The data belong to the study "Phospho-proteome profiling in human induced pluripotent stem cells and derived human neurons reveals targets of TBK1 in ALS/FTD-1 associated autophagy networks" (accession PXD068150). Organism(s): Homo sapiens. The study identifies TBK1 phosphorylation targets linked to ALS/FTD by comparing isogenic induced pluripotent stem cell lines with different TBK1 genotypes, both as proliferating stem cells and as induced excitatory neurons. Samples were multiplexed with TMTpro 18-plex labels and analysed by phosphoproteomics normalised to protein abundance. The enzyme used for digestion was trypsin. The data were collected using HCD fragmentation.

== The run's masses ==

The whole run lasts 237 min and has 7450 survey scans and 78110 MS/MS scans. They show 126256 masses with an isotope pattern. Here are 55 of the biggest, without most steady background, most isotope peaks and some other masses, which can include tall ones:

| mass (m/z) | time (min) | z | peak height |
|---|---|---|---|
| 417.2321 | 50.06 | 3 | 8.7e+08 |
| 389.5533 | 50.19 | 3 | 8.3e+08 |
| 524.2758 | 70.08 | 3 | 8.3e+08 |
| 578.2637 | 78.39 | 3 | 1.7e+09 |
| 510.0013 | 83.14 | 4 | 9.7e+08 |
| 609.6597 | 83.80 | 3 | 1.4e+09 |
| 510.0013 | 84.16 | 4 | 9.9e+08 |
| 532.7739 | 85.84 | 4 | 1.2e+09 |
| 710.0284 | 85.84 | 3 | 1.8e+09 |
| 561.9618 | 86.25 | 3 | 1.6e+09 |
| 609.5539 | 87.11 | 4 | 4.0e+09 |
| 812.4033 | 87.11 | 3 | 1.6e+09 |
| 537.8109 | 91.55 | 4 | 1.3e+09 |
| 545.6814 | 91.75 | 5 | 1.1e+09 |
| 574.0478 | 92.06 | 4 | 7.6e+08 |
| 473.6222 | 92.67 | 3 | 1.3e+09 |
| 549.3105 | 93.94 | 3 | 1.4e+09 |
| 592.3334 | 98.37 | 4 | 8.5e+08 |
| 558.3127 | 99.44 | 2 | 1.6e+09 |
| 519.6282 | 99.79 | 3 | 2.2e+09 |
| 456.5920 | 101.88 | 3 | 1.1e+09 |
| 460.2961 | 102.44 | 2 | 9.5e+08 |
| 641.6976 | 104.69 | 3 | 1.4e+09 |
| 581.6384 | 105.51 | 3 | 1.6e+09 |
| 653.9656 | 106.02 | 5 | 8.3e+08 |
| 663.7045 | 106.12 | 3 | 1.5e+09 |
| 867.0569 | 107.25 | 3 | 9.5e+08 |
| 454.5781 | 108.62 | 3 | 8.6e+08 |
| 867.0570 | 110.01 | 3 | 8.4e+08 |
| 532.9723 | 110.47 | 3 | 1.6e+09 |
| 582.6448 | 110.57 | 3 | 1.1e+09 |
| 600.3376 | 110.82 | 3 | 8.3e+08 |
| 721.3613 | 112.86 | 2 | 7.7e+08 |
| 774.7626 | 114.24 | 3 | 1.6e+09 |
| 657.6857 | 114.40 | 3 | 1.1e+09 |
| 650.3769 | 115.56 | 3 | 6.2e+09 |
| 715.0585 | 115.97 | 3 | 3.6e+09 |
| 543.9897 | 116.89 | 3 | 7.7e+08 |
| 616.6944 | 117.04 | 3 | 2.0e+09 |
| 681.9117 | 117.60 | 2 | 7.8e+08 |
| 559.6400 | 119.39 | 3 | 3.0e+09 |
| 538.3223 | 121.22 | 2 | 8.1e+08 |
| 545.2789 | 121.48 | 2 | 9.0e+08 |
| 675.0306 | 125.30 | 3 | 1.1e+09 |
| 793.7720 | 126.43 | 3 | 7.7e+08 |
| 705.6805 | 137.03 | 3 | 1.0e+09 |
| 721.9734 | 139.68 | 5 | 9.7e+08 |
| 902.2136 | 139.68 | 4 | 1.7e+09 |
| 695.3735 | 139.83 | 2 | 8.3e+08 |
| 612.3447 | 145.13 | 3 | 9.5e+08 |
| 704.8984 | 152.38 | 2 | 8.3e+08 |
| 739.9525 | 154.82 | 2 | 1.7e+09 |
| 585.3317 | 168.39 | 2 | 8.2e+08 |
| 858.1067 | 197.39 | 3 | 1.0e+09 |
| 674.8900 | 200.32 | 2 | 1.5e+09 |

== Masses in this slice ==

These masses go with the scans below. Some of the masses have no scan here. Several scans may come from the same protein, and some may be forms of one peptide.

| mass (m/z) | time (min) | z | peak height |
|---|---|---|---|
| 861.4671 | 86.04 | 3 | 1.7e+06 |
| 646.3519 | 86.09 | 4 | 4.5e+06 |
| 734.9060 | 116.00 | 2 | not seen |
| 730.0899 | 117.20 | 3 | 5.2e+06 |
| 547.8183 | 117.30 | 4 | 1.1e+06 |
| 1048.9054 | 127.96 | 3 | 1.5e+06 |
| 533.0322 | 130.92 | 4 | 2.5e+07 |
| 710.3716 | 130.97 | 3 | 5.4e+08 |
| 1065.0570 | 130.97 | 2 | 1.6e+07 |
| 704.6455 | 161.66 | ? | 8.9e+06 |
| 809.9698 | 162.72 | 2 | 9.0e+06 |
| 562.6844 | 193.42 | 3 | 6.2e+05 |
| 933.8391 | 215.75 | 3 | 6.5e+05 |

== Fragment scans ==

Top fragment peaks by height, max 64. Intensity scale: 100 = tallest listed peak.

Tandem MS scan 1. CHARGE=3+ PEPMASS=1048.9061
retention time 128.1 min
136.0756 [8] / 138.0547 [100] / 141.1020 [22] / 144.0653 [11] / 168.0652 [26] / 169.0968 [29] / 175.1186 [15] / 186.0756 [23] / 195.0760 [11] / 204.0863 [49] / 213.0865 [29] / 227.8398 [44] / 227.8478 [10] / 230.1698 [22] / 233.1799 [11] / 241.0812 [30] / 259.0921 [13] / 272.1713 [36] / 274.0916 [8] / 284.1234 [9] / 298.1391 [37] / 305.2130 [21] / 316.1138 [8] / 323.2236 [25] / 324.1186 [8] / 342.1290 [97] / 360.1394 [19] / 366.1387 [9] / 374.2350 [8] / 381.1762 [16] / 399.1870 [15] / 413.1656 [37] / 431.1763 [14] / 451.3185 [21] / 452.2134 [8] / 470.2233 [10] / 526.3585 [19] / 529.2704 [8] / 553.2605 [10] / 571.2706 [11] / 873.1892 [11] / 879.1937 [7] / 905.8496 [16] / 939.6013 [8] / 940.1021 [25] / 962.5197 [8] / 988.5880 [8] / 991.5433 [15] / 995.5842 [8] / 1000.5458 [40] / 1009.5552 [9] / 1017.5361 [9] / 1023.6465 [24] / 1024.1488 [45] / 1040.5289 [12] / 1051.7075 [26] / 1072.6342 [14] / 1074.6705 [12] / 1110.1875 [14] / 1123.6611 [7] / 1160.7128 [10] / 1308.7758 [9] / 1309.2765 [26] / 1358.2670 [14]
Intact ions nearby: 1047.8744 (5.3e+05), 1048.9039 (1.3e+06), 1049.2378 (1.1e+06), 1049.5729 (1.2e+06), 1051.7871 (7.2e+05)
Assignment: [Acetyl]-SETAPAETATPAPVEK[TMTpro]S[Phospho]PAK[TMTpro]K[TMTpro] (highly likely, 90%)
Source protein: Histone H1.5 (H1-5, P16401)
Matched peaks: b2-H2O at 241.0812, b2 at 259.0921, PAE internal at 298.1391, whole tag at 305.2130, b3-H2O at 342.1290, b3 at 360.1394, ETAP internal at 399.1870, b4-H2O at 413.1656, b4 at 431.1763, y1 at 451.3185, PAETA internal at 470.2233, y4²⁺ at 526.3585, PAETAT internal at 571.2706, y9-H3PO4²⁺ at 939.6013, y9²⁺ at 988.5880, y11-H3PO4²⁺ at 1023.6465, y11-H3PO4²⁺ M+1 at 1024.1488, y4 at 1051.7075, y11²⁺ at 1072.6342, y17-H3PO4²⁺ at 1308.7758, y17-H3PO4²⁺ M+1 at 1309.2765

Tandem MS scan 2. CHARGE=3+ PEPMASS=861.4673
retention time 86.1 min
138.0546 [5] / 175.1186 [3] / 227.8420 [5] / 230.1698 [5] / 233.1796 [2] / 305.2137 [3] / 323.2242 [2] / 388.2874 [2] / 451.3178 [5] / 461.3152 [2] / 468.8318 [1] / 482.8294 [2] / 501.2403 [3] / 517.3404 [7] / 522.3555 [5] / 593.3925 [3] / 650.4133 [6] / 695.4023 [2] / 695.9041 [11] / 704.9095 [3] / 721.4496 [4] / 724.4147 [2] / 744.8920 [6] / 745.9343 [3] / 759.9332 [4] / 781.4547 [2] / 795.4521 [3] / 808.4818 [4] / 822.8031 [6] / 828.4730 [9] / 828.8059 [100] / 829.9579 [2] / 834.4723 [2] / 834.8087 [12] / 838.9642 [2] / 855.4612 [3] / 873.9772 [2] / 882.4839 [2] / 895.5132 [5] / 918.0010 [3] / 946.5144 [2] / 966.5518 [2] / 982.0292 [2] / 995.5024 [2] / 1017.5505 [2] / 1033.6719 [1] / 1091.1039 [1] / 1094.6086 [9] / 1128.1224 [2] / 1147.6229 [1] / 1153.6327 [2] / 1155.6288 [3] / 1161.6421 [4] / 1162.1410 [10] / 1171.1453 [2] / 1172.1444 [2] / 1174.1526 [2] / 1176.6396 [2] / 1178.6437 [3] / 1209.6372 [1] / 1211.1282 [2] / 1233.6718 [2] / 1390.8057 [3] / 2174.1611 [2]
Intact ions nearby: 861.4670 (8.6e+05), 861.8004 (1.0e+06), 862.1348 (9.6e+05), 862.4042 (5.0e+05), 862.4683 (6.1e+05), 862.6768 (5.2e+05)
Assignment: [TMTpro]-RK[TMTpro]AS[Phospho]GGQDGAASSAGAAK[TMTpro] (almost certain, 99%)
Source protein: Nucleolar pre-ribosomal-associated protein 1 (URB1, O60287)
Matched peaks: whole tag at 305.2137, y1 at 451.3178, b1 at 461.3152, b3²⁺ at 482.8294, b4-H3PO4²⁺ at 517.3404, y2 at 522.3555, y3 at 593.3925, y4 at 650.4133, b8-H3PO4²⁺ at 695.9041, y5 at 721.4496, b9-H3PO4²⁺ at 724.4147, b8²⁺ at 744.8920, b10-H3PO4²⁺ at 759.9332, b11-H3PO4²⁺ at 795.4521, y6 at 808.4818, parent-H3PO4³⁺ at 828.8059, b12-H3PO4²⁺ at 838.9642, parent-H2O³⁺ at 855.4612, b13-H3PO4²⁺ at 882.4839, y7 at 895.5132, b14-H3PO4²⁺ at 918.0010, b15-H3PO4²⁺ at 946.5144, y8 at 966.5518, b16-H3PO4²⁺ at 982.0292, b15²⁺ at 995.5024, b17-H3PO4²⁺ at 1017.5505, b4-H3PO4 at 1033.6719, y10 at 1094.6086, y11 at 1209.6372, b8-H3PO4 at 1390.8057

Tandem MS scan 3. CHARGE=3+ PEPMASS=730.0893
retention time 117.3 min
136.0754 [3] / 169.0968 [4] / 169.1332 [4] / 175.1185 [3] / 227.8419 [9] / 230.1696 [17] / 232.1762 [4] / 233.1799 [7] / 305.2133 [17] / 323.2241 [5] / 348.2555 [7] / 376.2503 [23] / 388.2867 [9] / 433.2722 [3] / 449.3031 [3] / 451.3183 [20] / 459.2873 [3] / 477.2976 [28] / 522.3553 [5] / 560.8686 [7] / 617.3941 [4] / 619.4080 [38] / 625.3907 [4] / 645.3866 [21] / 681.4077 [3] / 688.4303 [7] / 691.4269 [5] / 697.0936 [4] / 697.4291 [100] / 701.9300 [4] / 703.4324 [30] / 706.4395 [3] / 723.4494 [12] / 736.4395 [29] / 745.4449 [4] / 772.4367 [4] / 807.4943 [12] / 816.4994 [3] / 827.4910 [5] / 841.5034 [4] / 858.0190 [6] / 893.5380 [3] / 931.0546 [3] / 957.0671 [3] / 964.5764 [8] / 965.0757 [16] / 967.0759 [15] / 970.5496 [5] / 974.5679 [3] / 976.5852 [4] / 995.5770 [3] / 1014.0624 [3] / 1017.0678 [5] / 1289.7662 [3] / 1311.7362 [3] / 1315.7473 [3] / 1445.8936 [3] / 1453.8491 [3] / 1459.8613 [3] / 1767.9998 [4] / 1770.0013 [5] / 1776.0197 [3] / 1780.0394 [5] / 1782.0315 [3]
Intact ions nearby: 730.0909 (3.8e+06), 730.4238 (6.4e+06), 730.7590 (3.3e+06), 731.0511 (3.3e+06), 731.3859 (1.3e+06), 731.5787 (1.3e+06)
Assignment: [TMTpro]-ATPAPVEK[TMTpro]S[Phospho]PAK[TMTpro] (almost certain, 99%)
Source protein: Histone H1.5 (H1-5, P16401)
Matched peaks: PA internal at 169.0968, whole tag at 305.2133, a1 at 348.2555, b1 at 376.2503, a2 at 449.3031, y1 at 451.3183, b2-H2O at 459.2873, b2 at 477.2976, y2 at 522.3553, y5-H3PO4²⁺ at 560.8686, a4 at 617.3941, y3 at 619.4080, y6-H3PO4²⁺ at 625.3907, b4 at 645.3866, y4-H3PO4 at 688.4303, parent-H3PO4³⁺ at 697.4291, b8²⁺ at 701.9300, y8-H3PO4²⁺ at 723.4494, b9-H3PO4²⁺ at 736.4395, y8²⁺ at 772.4367, y10-H3PO4²⁺ at 807.4943, b6 at 841.5034, y11-H3PO4²⁺ at 858.0190, b7 at 970.5496, y8-H3PO4 at 1445.8936

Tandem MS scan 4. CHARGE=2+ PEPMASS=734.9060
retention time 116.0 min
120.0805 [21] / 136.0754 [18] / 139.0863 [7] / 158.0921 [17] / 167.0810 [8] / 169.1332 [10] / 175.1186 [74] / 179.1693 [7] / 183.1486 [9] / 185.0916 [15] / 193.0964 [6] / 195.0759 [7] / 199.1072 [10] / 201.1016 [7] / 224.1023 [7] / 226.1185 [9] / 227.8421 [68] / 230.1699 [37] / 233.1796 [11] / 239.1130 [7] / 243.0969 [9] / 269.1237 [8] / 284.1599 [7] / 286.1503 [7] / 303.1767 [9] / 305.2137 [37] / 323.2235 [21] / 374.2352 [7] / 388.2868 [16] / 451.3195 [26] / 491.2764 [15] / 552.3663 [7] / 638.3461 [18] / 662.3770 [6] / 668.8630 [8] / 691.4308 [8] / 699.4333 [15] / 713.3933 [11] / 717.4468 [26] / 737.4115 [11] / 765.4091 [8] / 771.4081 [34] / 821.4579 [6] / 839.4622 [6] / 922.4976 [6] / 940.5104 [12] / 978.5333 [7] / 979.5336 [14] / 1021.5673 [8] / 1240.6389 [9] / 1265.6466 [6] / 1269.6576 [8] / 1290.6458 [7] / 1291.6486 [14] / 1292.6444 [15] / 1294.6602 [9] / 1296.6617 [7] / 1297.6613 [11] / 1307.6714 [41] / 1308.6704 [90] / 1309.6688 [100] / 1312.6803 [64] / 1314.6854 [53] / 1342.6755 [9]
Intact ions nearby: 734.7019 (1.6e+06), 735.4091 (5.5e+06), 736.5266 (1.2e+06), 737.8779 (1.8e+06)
Assignment: [TMTpro]-GEFVTTVQQR (almost certain, 99%)
Source protein: Malate dehydrogenase, cytoplasmic (MDH1, P40925)
Matched peaks: immonium F at 120.0805, y1-NH3 at 158.0921, y1 at 175.1186, y2-NH3 at 286.1503, y2 at 303.1767, whole tag at 305.2137, b2 at 491.2764, b3 at 638.3461, b4 at 737.4115, y8 at 978.5333

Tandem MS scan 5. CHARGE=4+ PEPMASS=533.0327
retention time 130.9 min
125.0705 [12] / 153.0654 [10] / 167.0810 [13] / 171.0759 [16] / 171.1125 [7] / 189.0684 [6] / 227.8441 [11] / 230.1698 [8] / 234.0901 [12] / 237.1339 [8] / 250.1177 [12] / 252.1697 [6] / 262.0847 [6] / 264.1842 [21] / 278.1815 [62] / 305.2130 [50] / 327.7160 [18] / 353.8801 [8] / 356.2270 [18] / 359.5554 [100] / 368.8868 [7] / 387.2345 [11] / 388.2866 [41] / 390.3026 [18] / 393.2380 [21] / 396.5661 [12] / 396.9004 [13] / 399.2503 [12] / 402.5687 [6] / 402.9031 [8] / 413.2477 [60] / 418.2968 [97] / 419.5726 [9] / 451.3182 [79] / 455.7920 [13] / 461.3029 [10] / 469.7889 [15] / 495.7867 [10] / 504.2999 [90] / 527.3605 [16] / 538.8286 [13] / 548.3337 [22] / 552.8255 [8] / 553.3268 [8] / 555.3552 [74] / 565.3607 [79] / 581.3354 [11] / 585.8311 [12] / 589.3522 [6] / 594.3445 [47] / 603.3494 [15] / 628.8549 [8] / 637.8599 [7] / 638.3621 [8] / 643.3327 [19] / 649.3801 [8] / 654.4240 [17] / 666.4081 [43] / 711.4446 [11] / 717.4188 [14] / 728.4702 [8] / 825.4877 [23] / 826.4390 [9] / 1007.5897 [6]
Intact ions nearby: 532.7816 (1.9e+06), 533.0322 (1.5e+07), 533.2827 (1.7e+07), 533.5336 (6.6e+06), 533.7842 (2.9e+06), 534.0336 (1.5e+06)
Assignment: [TMTpro]-LHVGNIS[Phospho]PTC[Carbamidomethyl]TNK[TMTpro] (almost certain, 99%)
Source protein: RNA-binding protein 4 (RBM4, Q9BWF3)
Matched peaks: TC[Carbamidomethyl]-CO internal at 234.0901, HV internal at 237.1339, TC[Carbamidomethyl] internal at 262.0847, b2²⁺ at 278.1815, whole tag at 305.2130, b3²⁺ at 327.7160, b4²⁺ at 356.2270, a1 at 390.3026, b5²⁺ at 413.2477, b1 at 418.2968, y1 at 451.3182, b6²⁺ at 469.7889, b7-H3PO4²⁺ at 504.2999, a2 at 527.3605, y2-NH3 at 548.3337, b8-H3PO4²⁺ at 552.8255, b8-H3PO4²⁺ M+1 at 553.3268, b2 at 555.3552, y2 at 565.3607, b9-H3PO4²⁺ at 603.3494, b9-H2O²⁺ at 643.3327, y3-NH3 at 649.3801, b3 at 654.4240, y3 at 666.4081, b4 at 711.4446, b5 at 825.4877, y4 at 826.4390, b7-H3PO4 at 1007.5897

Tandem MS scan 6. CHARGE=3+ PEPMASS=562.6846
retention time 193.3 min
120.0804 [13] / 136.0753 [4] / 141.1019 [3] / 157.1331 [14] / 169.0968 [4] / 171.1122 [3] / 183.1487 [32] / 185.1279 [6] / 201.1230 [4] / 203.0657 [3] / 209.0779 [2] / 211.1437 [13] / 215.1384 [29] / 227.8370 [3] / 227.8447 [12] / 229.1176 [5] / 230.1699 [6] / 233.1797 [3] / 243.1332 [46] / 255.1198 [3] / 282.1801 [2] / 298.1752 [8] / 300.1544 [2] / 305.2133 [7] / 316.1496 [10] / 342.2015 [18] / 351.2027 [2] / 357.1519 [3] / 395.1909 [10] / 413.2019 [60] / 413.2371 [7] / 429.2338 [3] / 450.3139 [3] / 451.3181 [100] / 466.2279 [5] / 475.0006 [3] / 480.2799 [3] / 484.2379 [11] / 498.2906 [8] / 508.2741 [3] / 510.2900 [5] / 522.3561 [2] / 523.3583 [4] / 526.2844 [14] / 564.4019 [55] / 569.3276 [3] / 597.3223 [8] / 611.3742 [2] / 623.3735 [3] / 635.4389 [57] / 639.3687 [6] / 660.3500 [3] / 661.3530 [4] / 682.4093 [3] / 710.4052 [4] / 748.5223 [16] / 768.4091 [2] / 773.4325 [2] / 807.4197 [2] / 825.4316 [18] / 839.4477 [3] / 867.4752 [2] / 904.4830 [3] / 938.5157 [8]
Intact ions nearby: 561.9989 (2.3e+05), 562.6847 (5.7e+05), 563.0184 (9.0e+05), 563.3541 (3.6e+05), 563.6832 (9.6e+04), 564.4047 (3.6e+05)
Assignment: LEVAPISDIIAIK[TMTpro] (almost certain, 99%)
Source protein: Electron transfer flavoprotein subunit alpha, mitochondrial (ETFA, P13804)
Matched peaks: AP-CO internal at 141.1019, IA-CO internal at 157.1331, AP internal at 169.0968, VA internal at 171.1122, PI-CO internal at 183.1487, IA internal at 185.1279, IS internal at 201.1230, SD internal at 203.0657, PI internal at 211.1437, a2 at 215.1384, EV internal at 229.1176, b2 at 243.1332, API internal at 282.1801, PIS internal at 298.1752, EVA internal at 300.1544, whole tag at 305.2133, ISD internal at 316.1496, b3 at 342.2015, PISD internal at 413.2019, b4 at 413.2371, ISDI internal at 429.2338, y1 at 451.3181, b5 at 510.2900, PISDI internal at 526.2844, y2 at 564.4019, b6 at 623.3735, y3 at 635.4389, PISDII internal at 639.3687, a7 at 682.4093, b7 at 710.4052, y4 at 748.5223, b8-H2O at 807.4197, b8 at 825.4316, b9 at 938.5157

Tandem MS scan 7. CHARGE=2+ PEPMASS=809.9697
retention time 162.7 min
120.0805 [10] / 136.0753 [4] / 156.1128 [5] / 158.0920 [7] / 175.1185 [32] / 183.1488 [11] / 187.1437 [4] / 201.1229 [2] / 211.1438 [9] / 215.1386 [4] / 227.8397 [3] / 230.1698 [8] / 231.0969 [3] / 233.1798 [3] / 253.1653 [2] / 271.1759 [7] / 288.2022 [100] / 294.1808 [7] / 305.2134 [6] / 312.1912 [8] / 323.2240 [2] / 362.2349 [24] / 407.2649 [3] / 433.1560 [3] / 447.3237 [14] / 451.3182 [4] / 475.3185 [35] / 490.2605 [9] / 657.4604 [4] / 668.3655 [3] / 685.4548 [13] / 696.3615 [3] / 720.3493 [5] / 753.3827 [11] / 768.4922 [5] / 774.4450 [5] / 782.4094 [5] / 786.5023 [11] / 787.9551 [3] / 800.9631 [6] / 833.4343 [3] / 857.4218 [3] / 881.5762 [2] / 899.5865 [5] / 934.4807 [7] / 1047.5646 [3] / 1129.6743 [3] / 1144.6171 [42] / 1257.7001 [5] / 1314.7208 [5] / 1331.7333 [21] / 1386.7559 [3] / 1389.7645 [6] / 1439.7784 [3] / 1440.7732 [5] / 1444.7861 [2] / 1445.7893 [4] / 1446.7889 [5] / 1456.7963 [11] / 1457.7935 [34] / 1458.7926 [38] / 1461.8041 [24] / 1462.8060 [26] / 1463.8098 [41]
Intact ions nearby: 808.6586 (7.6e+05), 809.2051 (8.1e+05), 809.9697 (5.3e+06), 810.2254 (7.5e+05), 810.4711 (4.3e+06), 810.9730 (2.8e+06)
Assignment: [TMTpro]-GLPITITESDIR (almost certain, 99%)
Source protein: RNA-binding protein 5 (RBM5, P52756)
Matched peaks: y1-NH3 at 158.0920, y1 at 175.1185, LP-CO internal at 183.1488, IT-CO internal at 187.1437, LP internal at 211.1438, IT internal at 215.1386, TE internal at 231.0969, y2-NH3 at 271.1759, y2 at 288.2022, PIT-H2O internal at 294.1808, whole tag at 305.2134, PIT internal at 312.1912, b1 at 362.2349, TESD internal at 433.1560, a2 at 447.3237, b2 at 475.3185, y4 at 490.2605, a4 at 657.4604, b4 at 685.4548, y6 at 720.3493, b5-H2O at 768.4922, b5 at 786.5023, parent-H2O²⁺ at 800.9631, y7 at 833.4343, b6-H2O at 881.5762, b6 at 899.5865, y8 at 934.4807, y9 at 1047.5646, b8 at 1129.6743, y10 at 1144.6171, y11 at 1257.7001, b10 at 1331.7333

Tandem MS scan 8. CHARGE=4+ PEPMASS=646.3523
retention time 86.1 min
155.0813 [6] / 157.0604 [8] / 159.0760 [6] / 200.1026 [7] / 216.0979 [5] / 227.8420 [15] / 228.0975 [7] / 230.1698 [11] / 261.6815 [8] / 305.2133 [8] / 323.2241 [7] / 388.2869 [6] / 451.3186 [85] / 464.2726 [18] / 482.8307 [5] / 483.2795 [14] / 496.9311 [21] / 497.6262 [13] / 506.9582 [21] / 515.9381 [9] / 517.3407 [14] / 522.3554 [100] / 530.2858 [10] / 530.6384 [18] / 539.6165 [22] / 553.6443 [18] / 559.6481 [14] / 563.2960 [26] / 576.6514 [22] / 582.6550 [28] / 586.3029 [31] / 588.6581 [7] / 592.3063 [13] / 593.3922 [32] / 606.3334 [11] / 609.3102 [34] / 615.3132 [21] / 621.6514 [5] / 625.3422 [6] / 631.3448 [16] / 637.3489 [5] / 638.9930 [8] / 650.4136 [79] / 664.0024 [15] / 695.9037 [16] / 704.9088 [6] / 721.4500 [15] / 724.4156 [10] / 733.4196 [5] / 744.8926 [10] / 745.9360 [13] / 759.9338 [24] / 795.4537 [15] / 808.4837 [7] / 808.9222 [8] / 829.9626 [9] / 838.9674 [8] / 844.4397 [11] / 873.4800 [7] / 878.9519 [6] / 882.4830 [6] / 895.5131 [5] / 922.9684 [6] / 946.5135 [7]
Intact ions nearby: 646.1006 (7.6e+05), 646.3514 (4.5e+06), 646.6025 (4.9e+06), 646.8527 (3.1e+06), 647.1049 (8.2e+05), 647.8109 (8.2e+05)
The same neutral mass as scan 2, at another charge and at about the same time. Shared peaks include that scan's b8²⁺, y1, y2, y3, y4, y5, y6 and y7.
Assignment: [TMTpro]-RK[TMTpro]AS[Phospho]GGQDGAASSAGAAK[TMTpro] (almost certain, 99%)
Source protein: Nucleolar pre-ribosomal-associated protein 1 (URB1, O60287)
Matched peaks: AS internal at 159.0760, GAA internal at 200.1026, SAG internal at 216.0979, y2²⁺ at 261.6815, whole tag at 305.2133, y1 at 451.3186, b3²⁺ at 482.8307, b8³⁺ at 496.9311, b9³⁺ at 515.9381, b4-H3PO4²⁺ at 517.3407, y2 at 522.3554, b10³⁺ at 539.6165, b11³⁺ at 563.2960, b12³⁺ at 592.3063, y3 at 593.3922, y4 at 650.4136, b15³⁺ at 664.0024, b8-H3PO4²⁺ at 695.9037, y5 at 721.4500, b9-H3PO4²⁺ at 724.4156, b8²⁺ at 744.8926, b10-H3PO4²⁺ at 759.9338, b11-H3PO4²⁺ at 795.4537, y6 at 808.4837, b10²⁺ at 808.9222, b12-H3PO4²⁺ at 838.9674, b11²⁺ at 844.4397, b12-H2O²⁺ at 878.9519, b13-H3PO4²⁺ at 882.4830, y7 at 895.5131, b15-H3PO4²⁺ at 946.5135

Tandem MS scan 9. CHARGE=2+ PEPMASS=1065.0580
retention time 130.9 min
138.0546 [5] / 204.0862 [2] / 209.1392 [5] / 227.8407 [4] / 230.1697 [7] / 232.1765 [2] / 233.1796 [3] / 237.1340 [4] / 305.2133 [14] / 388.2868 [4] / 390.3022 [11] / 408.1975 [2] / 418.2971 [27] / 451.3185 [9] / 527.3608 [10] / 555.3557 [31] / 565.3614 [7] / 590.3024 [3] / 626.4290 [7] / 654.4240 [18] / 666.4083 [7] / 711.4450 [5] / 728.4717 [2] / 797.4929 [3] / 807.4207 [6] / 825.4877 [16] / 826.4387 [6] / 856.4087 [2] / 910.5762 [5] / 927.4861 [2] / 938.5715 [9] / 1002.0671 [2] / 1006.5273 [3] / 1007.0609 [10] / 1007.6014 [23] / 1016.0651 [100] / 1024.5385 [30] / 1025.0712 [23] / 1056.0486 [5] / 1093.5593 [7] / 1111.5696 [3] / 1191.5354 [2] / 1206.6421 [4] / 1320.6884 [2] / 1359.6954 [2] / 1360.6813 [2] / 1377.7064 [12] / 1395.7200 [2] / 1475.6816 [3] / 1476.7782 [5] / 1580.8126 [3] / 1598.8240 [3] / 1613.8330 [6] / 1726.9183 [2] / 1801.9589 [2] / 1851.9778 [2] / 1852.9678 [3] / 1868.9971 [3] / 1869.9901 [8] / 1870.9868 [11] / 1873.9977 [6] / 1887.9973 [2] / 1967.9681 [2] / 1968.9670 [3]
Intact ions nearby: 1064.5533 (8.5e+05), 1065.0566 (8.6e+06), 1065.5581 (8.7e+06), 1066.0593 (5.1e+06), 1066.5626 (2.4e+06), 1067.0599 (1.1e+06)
Same neutral mass as scan 5, in a different charge state and at about the same time. Shared peaks include that scan's b2, b3, b4, b5, y1, y2, y3 and y4.
Assignment: [TMTpro]-LHVGNIS[Phospho]PTC[Carbamidomethyl]TNK[TMTpro] (almost certain, 99%)
Source protein: RNA-binding protein 4 (RBM4, Q9BWF3)
Matched peaks: HV-CO internal at 209.1392, HV internal at 237.1340, whole tag at 305.2133, a1 at 390.3022, HVGN internal at 408.1975, b1 at 418.2971, y1 at 451.3185, a2 at 527.3608, b2 at 555.3557, y2 at 565.3614, a3 at 626.4290, b3 at 654.4240, y3 at 666.4083, b4 at 711.4450, a5 at 797.4929, y12-H3PO4²⁺ at 807.4207, b5 at 825.4877, y4 at 826.4387, y12²⁺ at 856.4087, a6 at 910.5762, y5 at 927.4861, b6 at 938.5715, y6-H2O at 1006.5273, b7-H3PO4 at 1007.6014, parent-H3PO4²⁺ at 1016.0651, y6 at 1024.5385, parent-H2O²⁺ at 1056.0486, y7-H3PO4 at 1093.5593, y7 at 1191.5354, y8-H3PO4 at 1206.6421, y9-H3PO4 at 1320.6884, y10-H3PO4 at 1377.7064, y10 at 1475.6816, y11-H3PO4 at 1476.7782, b12-H3PO4 at 1580.8126, y12-H3PO4 at 1613.8330

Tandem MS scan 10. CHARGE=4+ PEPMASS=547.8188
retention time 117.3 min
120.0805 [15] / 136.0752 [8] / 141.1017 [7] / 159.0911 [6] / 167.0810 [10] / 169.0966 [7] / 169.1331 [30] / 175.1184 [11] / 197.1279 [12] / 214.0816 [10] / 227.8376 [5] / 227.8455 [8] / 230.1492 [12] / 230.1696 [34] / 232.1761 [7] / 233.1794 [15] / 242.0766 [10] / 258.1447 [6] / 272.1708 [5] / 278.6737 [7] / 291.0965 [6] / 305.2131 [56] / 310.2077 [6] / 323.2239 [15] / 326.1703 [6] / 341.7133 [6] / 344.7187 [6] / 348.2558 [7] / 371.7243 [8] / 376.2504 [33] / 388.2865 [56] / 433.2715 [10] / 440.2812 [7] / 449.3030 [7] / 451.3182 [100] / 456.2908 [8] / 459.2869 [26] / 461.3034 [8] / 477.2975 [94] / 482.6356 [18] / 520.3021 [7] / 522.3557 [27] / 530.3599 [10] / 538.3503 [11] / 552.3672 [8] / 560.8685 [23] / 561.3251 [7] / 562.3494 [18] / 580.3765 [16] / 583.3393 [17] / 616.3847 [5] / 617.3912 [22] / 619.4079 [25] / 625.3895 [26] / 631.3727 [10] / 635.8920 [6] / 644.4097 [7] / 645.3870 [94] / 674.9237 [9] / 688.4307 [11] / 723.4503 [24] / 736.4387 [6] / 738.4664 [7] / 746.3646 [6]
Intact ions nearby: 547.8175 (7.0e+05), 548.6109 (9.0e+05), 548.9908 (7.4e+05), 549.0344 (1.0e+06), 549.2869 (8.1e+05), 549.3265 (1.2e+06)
Same neutral mass as scan 3, in a different charge state and at about the same time. Recurring here: that scan's b1, b2, b4, y1, y2 and y3.
Assignment: [TMTpro]-ATPAPVEK[TMTpro]S[Phospho]PAK[TMTpro] (almost certain, 99%)
Source protein: Histone H1.5 (H1-5, P16401)
Matched peaks: PA-CO internal at 141.1017, PA internal at 169.0966, PV-CO internal at 169.1331, PV internal at 197.1279, whole tag at 305.2131, y3²⁺ at 310.2077, PVE internal at 326.1703, y4-H3PO4²⁺ at 344.7187, a1 at 348.2558, b1 at 376.2504, a2 at 449.3030, y1 at 451.3182, b2-H2O at 459.2869, b2 at 477.2975, y2 at 522.3557, y5-H3PO4²⁺ at 560.8685, EK[TMTpro] internal at 562.3494, a4 at 617.3912, y3 at 619.4079, y6-H3PO4²⁺ at 625.3895, b4 at 645.3870, y7-H3PO4²⁺ at 674.9237, y4-H3PO4 at 688.4307, y8-H3PO4²⁺ at 723.4503, b9-H3PO4²⁺ at 736.4387

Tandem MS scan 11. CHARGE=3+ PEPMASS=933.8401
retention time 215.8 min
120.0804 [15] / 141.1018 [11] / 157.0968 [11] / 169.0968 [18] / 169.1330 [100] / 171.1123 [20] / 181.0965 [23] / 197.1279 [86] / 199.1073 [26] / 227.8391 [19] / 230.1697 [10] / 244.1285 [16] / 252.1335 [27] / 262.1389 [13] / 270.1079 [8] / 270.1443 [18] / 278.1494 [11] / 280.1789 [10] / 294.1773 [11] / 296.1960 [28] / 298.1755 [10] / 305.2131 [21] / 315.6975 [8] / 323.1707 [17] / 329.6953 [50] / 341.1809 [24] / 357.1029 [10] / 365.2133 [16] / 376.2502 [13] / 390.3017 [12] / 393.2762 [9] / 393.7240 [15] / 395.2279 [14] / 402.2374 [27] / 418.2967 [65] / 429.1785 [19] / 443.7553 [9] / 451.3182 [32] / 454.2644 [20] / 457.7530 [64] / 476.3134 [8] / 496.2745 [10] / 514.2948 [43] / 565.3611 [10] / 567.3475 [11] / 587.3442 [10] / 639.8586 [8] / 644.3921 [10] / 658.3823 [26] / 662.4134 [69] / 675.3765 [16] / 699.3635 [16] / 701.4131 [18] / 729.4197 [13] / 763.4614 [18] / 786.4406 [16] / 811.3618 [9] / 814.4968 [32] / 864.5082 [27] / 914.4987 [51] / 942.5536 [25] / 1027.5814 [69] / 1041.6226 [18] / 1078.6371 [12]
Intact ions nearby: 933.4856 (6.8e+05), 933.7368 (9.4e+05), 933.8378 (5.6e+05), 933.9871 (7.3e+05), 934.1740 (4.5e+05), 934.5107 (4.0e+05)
Assignment: [TMTpro]-IPEGIQVDS[Phospho]DGLITITTPNK[TMTpro] (almost certain, 98%)
Source protein: Elongation factor-like GTPase 1 (EFL1, Q7Z2Z2)
Matched peaks: whole tag at 305.2131, a1 at 390.3017, b1 at 418.2967, y1 at 451.3182, y2 at 565.3611, b3 at 644.3921, y3 at 662.4134, b4 at 701.4131, y4 at 763.4614, b5 at 814.4968, y5 at 864.5082, b6 at 942.5536, b7 at 1041.6226, y7 at 1078.6371

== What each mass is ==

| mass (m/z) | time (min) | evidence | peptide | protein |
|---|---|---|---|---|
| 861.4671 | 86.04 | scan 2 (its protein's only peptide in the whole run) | [TMTpro]-RK[TMTpro]AS[Phospho]GGQDGAASSAGAAK[TMTpro] | URB1 (rests on one peptide) |
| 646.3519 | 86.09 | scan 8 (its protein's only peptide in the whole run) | [TMTpro]-RK[TMTpro]AS[Phospho]GGQDGAASSAGAAK[TMTpro] | URB1 (rests on one peptide) |
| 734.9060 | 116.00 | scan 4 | [TMTpro]-GEFVTTVQQR | MDH1 |
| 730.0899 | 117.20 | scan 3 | [TMTpro]-ATPAPVEK[TMTpro]S[Phospho]PAK[TMTpro] | H1-5 |
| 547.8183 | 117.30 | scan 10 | [TMTpro]-ATPAPVEK[TMTpro]S[Phospho]PAK[TMTpro] | H1-5 |
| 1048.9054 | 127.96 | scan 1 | [Acetyl]-SETAPAETATPAPVEK[TMTpro]S[Phospho]PAK[TMTpro]K[TMTpro] | H1-5 |
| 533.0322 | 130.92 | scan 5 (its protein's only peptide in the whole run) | [TMTpro]-LHVGNIS[Phospho]PTC[Carbamidomethyl]TNK[TMTpro] | RBM4 (rests on one peptide) |
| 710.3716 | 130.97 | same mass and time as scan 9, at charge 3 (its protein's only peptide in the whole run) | [TMTpro]-LHVGNIS[Phospho]PTC[Carbamidomethyl]TNK[TMTpro] | RBM4 (rests on one peptide) |
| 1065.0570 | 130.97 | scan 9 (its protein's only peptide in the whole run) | [TMTpro]-LHVGNIS[Phospho]PTC[Carbamidomethyl]TNK[TMTpro] | RBM4 (rests on one peptide) |
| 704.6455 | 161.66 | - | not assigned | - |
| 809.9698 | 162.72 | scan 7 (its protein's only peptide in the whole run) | [TMTpro]-GLPITITESDIR | RBM5 (rests on one peptide) |
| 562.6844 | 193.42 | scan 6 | LEVAPISDIIAIK[TMTpro] | ETFA |
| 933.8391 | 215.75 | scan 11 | [TMTpro]-IPEGIQVDS[Phospho]DGLITITTPNK[TMTpro] | EFL1 |

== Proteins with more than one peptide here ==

- Scans 1, 3 and 10: 2 peptides of Histone H1.5 (H1-5, P16401). These scans cover residues 2-22 of its 226 residues.